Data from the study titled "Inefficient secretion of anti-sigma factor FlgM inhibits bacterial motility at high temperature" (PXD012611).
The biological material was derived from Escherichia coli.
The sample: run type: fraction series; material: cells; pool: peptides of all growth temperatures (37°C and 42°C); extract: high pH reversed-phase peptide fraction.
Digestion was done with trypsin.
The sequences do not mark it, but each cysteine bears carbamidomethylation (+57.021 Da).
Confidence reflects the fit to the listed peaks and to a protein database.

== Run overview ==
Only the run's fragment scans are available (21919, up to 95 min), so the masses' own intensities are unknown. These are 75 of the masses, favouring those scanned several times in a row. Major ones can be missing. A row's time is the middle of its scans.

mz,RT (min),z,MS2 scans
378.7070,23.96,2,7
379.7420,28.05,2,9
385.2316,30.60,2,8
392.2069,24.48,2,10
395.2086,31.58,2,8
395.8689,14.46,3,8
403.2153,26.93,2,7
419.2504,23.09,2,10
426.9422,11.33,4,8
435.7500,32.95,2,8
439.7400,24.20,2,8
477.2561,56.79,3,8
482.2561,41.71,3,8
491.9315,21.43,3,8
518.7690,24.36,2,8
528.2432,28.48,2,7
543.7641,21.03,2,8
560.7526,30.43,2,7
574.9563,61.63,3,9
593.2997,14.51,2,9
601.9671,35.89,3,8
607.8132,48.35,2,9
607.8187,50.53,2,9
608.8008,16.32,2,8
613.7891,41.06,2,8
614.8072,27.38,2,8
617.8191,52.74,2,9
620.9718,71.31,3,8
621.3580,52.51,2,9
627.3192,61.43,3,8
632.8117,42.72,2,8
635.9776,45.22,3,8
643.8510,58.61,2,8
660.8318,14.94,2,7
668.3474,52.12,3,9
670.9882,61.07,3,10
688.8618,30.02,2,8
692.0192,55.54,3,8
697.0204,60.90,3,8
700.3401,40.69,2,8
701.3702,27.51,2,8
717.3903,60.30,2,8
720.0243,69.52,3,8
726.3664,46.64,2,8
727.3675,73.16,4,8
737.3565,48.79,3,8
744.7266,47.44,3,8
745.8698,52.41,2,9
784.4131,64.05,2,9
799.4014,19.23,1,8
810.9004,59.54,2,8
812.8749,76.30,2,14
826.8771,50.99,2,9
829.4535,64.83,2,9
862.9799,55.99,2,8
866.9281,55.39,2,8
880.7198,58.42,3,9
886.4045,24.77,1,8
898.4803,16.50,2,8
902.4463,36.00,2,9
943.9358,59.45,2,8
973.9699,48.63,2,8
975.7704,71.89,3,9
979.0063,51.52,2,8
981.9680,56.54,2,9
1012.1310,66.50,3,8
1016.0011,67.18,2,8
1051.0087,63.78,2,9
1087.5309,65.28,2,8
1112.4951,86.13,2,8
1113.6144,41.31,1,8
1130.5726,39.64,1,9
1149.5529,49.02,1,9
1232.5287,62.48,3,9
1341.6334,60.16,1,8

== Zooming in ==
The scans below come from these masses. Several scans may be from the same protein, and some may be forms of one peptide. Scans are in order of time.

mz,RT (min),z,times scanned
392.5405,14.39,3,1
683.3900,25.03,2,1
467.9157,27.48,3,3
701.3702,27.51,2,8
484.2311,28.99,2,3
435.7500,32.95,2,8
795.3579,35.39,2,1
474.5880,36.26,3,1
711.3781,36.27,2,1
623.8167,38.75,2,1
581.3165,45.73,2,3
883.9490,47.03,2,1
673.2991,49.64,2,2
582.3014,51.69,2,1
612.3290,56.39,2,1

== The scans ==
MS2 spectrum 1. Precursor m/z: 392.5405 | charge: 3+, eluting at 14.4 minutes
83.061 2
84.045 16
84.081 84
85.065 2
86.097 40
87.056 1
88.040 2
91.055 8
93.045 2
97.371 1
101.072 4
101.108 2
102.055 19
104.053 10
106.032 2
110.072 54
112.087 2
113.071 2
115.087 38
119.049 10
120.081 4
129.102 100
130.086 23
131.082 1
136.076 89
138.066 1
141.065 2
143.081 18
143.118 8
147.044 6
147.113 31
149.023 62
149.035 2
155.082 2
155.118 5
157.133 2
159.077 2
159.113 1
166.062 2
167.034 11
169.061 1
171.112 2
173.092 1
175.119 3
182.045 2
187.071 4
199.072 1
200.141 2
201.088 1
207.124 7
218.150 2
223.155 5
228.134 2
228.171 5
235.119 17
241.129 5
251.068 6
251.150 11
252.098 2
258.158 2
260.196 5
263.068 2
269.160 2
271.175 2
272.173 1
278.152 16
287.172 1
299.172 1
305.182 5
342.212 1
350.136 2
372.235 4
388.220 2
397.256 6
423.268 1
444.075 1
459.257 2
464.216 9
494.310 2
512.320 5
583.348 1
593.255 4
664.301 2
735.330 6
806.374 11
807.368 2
Potential peptides: {"AAVKAAAEGEMK": "99%"}
Ion assignments: immonium E-H2O (84.045); immonium K-NH3 (84.081); immonium K (101.108); immonium E (102.055); immonium M (104.053); a2 (115.087); y1-H2O (129.102); y1-NH3 (130.086); b2 (143.081); y1 (147.113); internal KAA (271.175); y2 (278.152); internal KAAA (342.212); b5-H2O (423.268); y4 (464.216); b6-H2O (494.310); b6 (512.320); b7 (583.348); y5 (593.255); y6 (664.301); y7 (735.330); y8 (806.374)

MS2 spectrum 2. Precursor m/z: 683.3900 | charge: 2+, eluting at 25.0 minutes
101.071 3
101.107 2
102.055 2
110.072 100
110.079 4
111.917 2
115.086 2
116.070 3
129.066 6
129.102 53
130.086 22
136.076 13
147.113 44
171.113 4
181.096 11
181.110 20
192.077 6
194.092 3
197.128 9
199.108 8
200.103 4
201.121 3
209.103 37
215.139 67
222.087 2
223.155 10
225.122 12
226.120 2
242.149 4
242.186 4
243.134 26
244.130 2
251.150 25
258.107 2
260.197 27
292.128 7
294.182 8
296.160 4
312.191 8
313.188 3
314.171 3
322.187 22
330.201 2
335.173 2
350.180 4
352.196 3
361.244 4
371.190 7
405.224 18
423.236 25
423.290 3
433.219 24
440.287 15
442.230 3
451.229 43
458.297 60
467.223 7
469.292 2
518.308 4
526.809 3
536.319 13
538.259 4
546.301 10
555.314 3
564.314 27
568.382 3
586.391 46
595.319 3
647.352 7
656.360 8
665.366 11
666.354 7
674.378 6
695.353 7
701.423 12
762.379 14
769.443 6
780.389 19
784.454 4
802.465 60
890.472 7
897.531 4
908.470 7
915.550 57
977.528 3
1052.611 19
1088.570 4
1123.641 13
Potential peptides: {"EIAHLTDKPTLK": "99%"}
Ion assignments: immonium K (101.107); a1 (102.055); immonium H (110.072); y1-H2O (129.102); y1-NH3 (130.086); y1 (147.113); internal PT-CO (171.113); internal PT-H2O (181.096); internal PT (199.108); internal AH (209.103); a2 (215.139); internal HL-CO (223.155); b2-H2O (225.122); y2-H2O (242.186); b2 (243.134); internal DK (244.130); internal HL (251.150); y2 (260.197); internal PTL-H2O (294.182); b3-H2O (296.160); internal PTL (312.191); b3 (314.171); internal IAH (322.187); internal HLT (352.196); y3 (361.244); a4 (423.236); b4-H2O (433.219); y4-H2O (440.287); internal TDKP (442.230); b4 (451.229); y4 (458.297); internal HLTD (467.223); y9 2+ (526.809); a5 (536.319); b5-H2O (546.301); b5 (564.314); y5-H2O (568.382); y5 (586.391); b6-H2O (647.352); b6 (665.366); prec-H2O 2+ (674.378); y6 (701.423); b7-H2O (762.379); b7 (780.389); y7-H2O (784.454); y7 (802.465); b8-H2O (890.472); y8 (915.550); y9 (1052.611); b10-H2O (1088.570); y10 (1123.641)

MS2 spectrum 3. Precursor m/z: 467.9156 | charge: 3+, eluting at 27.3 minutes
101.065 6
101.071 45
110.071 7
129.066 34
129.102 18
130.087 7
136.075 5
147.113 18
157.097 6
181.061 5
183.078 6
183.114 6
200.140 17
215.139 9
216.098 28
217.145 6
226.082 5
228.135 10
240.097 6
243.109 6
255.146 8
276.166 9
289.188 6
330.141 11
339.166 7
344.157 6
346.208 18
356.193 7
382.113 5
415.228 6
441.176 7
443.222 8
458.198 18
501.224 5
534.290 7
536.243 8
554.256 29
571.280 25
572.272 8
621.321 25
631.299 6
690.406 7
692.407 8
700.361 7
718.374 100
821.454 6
Potential peptides: {"GASQNIIPSSTGAAK": "99%"}
Ion assignments: y2-NH3 2+ (101.065); a2 (101.071); b2 (129.066); y1-H2O (129.102); y1-NH3 (130.087); y1 (147.113); y2-H2O (200.140); b3 (216.098); internal NI (228.135); internal QN (243.109); y3 (289.188); internal SQN (330.141); b4 (344.157); y4 (346.208); internal QNI (356.193); b5-NH3 (441.176); internal SQNI (443.222); b5 (458.198); y6 (534.290); b6-NH3 (554.256); b6 (571.280); y7 (621.321); y8-H2O (700.361); y8 (718.374)

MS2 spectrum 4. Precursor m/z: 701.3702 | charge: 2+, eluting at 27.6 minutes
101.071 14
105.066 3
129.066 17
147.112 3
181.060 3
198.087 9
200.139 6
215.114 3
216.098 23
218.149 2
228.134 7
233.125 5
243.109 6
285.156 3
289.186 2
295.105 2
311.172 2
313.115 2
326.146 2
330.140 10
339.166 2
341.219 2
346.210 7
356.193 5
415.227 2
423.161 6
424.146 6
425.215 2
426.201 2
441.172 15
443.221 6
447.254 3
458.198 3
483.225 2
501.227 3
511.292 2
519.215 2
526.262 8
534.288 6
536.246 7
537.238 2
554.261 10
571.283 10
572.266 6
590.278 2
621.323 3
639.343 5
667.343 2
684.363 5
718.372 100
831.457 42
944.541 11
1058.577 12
Same neutral mass as scan 3, at another charge and at about the same time. Shared peaks include that scan's b5, b6, y1, y3, y4, y6, y7 and y8.
Potential peptides: {"GASQNIIPSSTGAAK": "99%"}
Ion assignments: a2 (101.071); b2 (129.066); y1 (147.112); b3-H2O (198.087); y2-H2O (200.139); internal QN-CO (215.114); b3 (216.098); y2 (218.149); internal NI (228.134); internal QN (243.109); y3 (289.186); b4-H2O (326.146); internal SQN (330.140); internal NII (341.219); y4 (346.210); internal QNI (356.193); b5-NH3 (441.172); internal SQNI (443.221); y5 (447.254); b5 (458.198); internal PSSTGA (501.227); y6 (534.288); b6-NH3 (554.261); b6 (571.283); y7 (621.323); b7-NH3 (667.343); b7 (684.363); y8 (718.372); y9 (831.457); y10 (944.541); y11 (1058.577)

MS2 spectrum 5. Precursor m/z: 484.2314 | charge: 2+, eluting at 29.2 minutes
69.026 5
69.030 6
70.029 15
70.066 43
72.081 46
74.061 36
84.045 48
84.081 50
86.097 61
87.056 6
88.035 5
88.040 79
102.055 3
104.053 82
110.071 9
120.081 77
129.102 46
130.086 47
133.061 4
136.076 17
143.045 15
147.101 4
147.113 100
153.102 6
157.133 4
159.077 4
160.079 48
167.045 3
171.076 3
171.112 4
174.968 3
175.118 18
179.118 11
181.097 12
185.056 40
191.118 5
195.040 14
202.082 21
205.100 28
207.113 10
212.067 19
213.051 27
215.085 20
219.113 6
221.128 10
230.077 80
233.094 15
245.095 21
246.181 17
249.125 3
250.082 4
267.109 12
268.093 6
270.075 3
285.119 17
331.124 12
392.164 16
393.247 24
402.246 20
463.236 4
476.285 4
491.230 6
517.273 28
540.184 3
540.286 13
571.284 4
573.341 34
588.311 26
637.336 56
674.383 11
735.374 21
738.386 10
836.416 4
Potential peptides: {"DNTPM(ox)FVK": "99%"}
Ion assignments: immonium P (70.066); immonium V (72.081); immonium T (74.061); immonium K-NH3 (84.081); immonium N (87.056); a1 (88.040); immonium M (104.053); immonium F (120.081); y1-H2O (129.102); y1-NH3 (130.086); y1 (147.113); a2 (202.082); b2-H2O (212.067); b2-NH3 (213.051); b2 (230.077); internal PM(ox) (245.095); y2 (246.181); b3 (331.124); internal PM(ox)F (392.164); y3 (393.247); y4-CH4SO (476.285); internal PM(ox)FV (491.230); y4 (540.286); y5-CH4SO (573.341); y5 (637.336); y6-CH4SO (674.383); y6 (738.386)

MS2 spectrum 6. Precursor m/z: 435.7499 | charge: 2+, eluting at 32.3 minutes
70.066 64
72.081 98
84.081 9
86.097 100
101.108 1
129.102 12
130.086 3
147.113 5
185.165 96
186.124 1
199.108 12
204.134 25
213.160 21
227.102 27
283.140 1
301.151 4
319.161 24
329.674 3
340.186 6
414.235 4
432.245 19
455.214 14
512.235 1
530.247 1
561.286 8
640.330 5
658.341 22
Potential peptides: {"VLPELN(deam)GK": "99%"}
Ion assignments: immonium P (70.066); immonium V (72.081); immonium K-NH3 (84.081); immonium L/I (86.097); immonium K (101.108); y1-H2O (129.102); y1-NH3 (130.086); y1 (147.113); a2 (185.165); y2-H2O (186.124); internal PE-CO (199.108); y2 (204.134); b2 (213.160); internal PE (227.102); y3-H2O (301.151); y3 (319.161); y6 2+ (329.674); internal LPE (340.186); y4-H2O (414.235); y4 (432.245); internal PELN(deam) (455.214); internal PELN(deam)G (512.235); y5 (561.286); y6-H2O (640.330); y6 (658.341)

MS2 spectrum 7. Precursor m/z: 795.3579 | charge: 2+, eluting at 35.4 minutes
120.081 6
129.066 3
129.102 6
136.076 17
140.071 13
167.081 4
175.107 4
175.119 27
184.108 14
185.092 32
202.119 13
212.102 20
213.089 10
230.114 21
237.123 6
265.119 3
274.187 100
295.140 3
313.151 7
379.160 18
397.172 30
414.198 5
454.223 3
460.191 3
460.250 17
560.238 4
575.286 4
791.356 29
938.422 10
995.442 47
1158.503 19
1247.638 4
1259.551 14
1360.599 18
Potential peptides: {"QTTTYGFSEDADVR": "99%"}
Ion assignments: immonium F (120.081); immonium Y (136.076); y1 (175.119); a2 (202.119); b2-H2O (212.102); b2-NH3 (213.089); b2 (230.114); internal TY-CO (237.123); internal TY (265.119); y2 (274.187); b3-H2O (313.151); b4-H2O (414.198); y4 (460.250); y7 (791.356); y8 (938.422); y9 (995.442); y10 (1158.503); y11 (1259.551); y12 (1360.599)

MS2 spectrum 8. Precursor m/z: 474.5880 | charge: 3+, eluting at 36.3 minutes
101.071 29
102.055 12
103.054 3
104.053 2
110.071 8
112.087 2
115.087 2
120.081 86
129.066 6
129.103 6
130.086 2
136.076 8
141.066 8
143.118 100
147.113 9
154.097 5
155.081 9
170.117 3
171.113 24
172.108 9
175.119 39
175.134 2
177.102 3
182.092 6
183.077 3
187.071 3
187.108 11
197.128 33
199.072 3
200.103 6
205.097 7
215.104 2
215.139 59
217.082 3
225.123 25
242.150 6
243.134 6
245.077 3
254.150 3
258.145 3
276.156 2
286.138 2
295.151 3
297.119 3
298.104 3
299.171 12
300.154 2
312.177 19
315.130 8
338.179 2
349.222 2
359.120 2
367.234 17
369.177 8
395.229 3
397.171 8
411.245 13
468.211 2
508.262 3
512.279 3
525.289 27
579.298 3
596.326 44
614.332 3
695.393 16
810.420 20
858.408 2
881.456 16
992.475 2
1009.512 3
Potential peptides: {"ELGIQADVANVHR": "99%"}
Ion assignments: immonium Q (101.071); a1 (102.055); immonium H (110.071); immonium R-NH3 (112.087); y1 (175.119); a2 (215.139); b2-H2O (225.123); b2 (243.134); internal ADV (286.138); y2-NH3 (295.151); internal GIQ (299.171); b3 (300.154); y2 (312.177); internal QAD (315.130); b4-H2O (395.229); y3 (411.245); y4-NH3 (508.262); y4 (525.289); y5-NH3 (579.298); y5 (596.326); y6 (695.393); y7 (810.420); y8 (881.456); y9 (1009.512)

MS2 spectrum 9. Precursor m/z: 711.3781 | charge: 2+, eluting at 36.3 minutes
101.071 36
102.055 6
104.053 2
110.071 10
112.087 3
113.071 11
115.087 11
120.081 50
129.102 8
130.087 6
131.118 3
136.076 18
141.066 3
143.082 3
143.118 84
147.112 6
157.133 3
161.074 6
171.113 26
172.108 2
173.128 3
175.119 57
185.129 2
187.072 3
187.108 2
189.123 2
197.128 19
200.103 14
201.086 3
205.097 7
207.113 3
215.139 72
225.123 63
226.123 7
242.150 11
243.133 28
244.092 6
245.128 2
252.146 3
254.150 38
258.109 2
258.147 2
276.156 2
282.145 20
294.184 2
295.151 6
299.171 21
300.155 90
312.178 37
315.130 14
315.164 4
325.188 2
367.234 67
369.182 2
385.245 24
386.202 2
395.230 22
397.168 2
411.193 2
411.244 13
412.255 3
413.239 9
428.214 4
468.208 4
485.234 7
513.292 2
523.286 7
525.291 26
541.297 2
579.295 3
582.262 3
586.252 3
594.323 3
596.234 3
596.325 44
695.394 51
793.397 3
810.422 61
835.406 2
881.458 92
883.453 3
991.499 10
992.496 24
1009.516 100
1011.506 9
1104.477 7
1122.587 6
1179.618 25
Same neutral mass as scan 8, at another charge and at about the same time. The peaks in common include scan 8's y2, y3, y4, y5, y6, y7, y8 and y9.
Potential peptides: {"ELGIQADVANVHR": "99%"}
Ion assignments: immonium Q (101.071); a1 (102.055); immonium H (110.071); immonium R-NH3 (112.087); internal LG-CO (143.118); internal LG (171.113); internal QA-CO (172.108); y1 (175.119); internal AD (187.072); internal QA (200.103); a2 (215.139); b2-H2O (225.123); internal IQ (242.150); b2 (243.133); b3-H2O (282.145); y2-NH3 (295.151); internal GIQ (299.171); b3 (300.155); y2 (312.178); internal QAD (315.130); a4 (385.245); b4-H2O (395.230); y3 (411.244); internal LGIQ (412.255); b4 (413.239); internal IQAD (428.214); b5-H2O (523.286); y4 (525.291); b5 (541.297); y5-NH3 (579.295); b6-H2O (594.323); y5 (596.325); y6 (695.394); y7-NH3 (793.397); y7 (810.422); y8 (881.458); y9-H2O (991.499); y9-NH3 (992.496); y9 (1009.516); b10 (1011.506); y11 (1179.618)

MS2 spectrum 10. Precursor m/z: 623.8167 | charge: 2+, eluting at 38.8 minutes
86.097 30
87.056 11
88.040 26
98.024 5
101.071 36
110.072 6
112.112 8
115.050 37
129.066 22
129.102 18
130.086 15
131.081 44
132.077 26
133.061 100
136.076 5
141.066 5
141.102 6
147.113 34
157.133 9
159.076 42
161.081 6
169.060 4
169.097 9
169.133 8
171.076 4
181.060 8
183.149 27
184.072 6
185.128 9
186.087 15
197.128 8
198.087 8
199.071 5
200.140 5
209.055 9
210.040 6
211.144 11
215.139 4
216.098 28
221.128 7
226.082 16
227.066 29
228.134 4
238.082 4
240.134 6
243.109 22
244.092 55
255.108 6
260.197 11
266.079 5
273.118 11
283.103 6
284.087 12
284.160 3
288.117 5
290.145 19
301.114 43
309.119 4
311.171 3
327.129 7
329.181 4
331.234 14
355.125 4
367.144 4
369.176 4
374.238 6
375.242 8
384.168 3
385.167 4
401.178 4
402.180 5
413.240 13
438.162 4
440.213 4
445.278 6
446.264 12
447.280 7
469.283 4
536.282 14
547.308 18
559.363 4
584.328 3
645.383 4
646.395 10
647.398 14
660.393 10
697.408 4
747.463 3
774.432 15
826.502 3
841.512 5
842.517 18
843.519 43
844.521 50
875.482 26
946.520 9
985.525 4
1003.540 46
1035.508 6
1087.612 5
Potential peptides: {"DQGATNLTDALK": "99%"}
Ion assignments: immonium L/I (86.097); immonium N (87.056); a1 (88.040); immonium Q (101.071); y1-H2O (129.102); y1-NH3 (130.086); y1 (147.113); a2 (216.098); b2-H2O (226.082); b2-NH3 (227.066); b2 (244.092); y2 (260.197); a3 (273.118); b3-H2O (283.103); b3-NH3 (284.087); internal TDA (288.117); b3 (301.114); internal TNL-H2O (311.171); internal TNL (329.181); y3 (331.234); b4-NH3 (355.125); y4 (446.264); y5 (547.308); y6 (660.393); y7 (774.432); y8 (875.482); y9 (946.520); y10-H2O (985.525); y10 (1003.540)

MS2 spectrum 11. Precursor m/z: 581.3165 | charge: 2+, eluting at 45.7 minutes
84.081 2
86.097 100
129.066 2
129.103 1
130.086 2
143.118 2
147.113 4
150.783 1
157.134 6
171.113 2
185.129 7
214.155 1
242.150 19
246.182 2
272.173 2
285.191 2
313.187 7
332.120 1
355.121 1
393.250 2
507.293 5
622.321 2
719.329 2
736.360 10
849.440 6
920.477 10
Potential peptides: {"AGIALNDNFVK": "99%"}
Ion assignments: immonium K-NH3 (84.081); immonium L/I (86.097); b2 (129.066); y1-H2O (129.103); y1-NH3 (130.086); internal GI-CO (143.118); y1 (147.113); internal IA-CO (157.134); internal GI (171.113); internal IA (185.129); a3 (214.155); b3 (242.150); y2 (246.182); a4 (285.191); b4 (313.187); y3 (393.250); y4 (507.293); y5 (622.321); y6-NH3 (719.329); y6 (736.360); y7 (849.440); y8 (920.477)

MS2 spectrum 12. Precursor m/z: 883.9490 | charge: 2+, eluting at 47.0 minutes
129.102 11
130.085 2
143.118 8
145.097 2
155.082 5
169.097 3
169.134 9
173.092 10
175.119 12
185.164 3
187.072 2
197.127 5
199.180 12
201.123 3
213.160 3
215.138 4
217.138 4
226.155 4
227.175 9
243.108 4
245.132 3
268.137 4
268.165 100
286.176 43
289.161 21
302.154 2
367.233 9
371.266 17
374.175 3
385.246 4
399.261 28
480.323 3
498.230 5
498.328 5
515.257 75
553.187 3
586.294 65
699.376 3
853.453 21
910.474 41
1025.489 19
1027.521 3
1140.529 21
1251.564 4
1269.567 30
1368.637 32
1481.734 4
Potential peptides: {"ATLIVEDDGPGIAPENR": "99%"}
Ion assignments: a2 (145.097); b2-H2O (155.082); internal AP (169.097); b2 (173.092); y1 (175.119); internal IV-CO (185.164); internal TL-H2O (197.127); internal LI-CO (199.180); internal IV (213.160); internal TL (215.138); internal LI (227.175); b3-H2O (268.165); b3 (286.176); y2 (289.161); a4 (371.266); b4 (399.261); b5-H2O (480.323); y4-NH3 (498.230); b5 (498.328); y4 (515.257); y5 (586.294); y6 (699.376); y8 (853.453); y9 (910.474); y10 (1025.489); y11 (1140.529); y12-H2O (1251.564); y12 (1269.567); y13 (1368.637); y14 (1481.734)

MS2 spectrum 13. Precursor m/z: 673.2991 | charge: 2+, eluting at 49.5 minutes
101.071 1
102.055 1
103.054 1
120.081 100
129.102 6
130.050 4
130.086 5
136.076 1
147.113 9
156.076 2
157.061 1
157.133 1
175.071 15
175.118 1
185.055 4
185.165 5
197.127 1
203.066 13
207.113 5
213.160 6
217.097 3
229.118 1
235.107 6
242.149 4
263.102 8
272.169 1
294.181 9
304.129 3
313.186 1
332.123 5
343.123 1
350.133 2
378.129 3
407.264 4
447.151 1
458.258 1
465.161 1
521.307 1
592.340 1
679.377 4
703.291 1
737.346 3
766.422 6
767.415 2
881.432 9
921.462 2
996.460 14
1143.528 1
Potential peptides: {"DSFDDSSANLFK": "99%"}
Ion assignments: immonium F (120.081); y1-H2O (129.102); y1-NH3 (130.086); y1 (147.113); a2 (175.071); b2-H2O (185.055); b2 (203.066); internal SF-CO (207.113); internal SF-H2O (217.097); internal SF (235.107); internal FD (263.102); y2 (294.181); b3-H2O (332.123); b3 (350.133); internal FDD (378.129); y3 (407.264); b4-H2O (447.151); b4 (465.161); y4 (521.307); y5 (592.340); y6 (679.377); y8 (881.432); y9 (996.460); y10 (1143.528)

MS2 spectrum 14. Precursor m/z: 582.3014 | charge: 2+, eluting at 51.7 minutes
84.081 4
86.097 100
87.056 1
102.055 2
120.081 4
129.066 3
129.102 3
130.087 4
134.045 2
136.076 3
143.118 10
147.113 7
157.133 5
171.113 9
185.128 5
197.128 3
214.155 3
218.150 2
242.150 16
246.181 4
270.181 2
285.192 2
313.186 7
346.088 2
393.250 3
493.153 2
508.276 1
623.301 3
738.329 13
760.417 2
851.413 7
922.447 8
Against scan 11, this peptide measures about 1.97 Da heavier. The peaks in common include scan 11's b2, b3, b4, y1, y2 and y3. Shifted by that mass: scan 11's y6 to 738.329, y7 to 851.413, y8 to 922.447.
Potential peptides: {"AGIALN(deam)DN(deam)FVK": "99%"}
Ion assignments: immonium K-NH3 (84.081); immonium L/I (86.097); immonium F (120.081); b2 (129.066); y1-H2O (129.102); y1-NH3 (130.087); internal GI-CO (143.118); y1 (147.113); internal IA-CO (157.133); internal GI (171.113); internal IA (185.128); a3 (214.155); b3 (242.150); y2 (246.181); a4 (285.192); b4 (313.186); internal N(deam)DN(deam) (346.088); y3 (393.250); internal N(deam)DN(deam)F (493.153); y4 (508.276); y5 (623.301); y6 (738.329); y7 (851.413); y8 (922.447)

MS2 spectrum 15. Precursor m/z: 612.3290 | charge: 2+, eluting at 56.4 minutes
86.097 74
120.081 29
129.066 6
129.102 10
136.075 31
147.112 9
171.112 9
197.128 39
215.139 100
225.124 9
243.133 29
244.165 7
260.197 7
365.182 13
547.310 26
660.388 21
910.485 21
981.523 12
Potential peptides: {"EIASYLASELK": "99%"}
Ion assignments: immonium L/I (86.097); y1-H2O (129.102); immonium Y (136.075); y1 (147.112); a2 (215.139); b2-H2O (225.124); b2 (243.133); y2 (260.197); y5 (547.310); y6 (660.388); y8 (910.485); y9 (981.523)

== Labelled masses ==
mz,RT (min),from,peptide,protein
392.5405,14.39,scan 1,AAVKAAAEGEMK,gapA
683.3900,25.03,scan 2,EIAHLTDKPTLK,hemG
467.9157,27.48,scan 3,GASQNIIPSSTGAAK,gapA
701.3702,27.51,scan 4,GASQNIIPSSTGAAK,gapA
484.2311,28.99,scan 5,DNTPM(ox)FVK,gapA
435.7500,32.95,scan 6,VLPELN(deam)GK,gapA
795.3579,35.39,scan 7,QTTTYGFSEDADVR,murC
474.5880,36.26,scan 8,ELGIQADVANVHR,hemG
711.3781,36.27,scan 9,ELGIQADVANVHR,hemG
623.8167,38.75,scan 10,DQGATNLTDALK,fiu
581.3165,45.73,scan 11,AGIALNDNFVK,gapA
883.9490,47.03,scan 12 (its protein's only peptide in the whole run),ATLIVEDDGPGIAPENR,rstB (rests on one peptide)
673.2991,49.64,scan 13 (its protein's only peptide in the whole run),DSFDDSSANLFK,mtlA (rests on one peptide)
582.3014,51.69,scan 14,AGIALN(deam)DN(deam)FVK,gapA
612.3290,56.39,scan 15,EIASYLASELK,hemG

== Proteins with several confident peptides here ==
- Scans 1, 3, 4, 5, 6, 11 and 14: 5 peptides of Glyceraldehyde-3-phosphate dehydrogenase A (gapA, P0A9B4). These scans cover residues 125-132, 199-213, 218-225, 258-269 and 297-307 of its 331 residues.
- Scans 2, 8, 9 and 15: 3 peptides of Protoporphyrinogen IX dehydrogenase [quinone] (hemG, P0ACB6). These scans cover residues 16-39 and 170-181 of its 181 residues.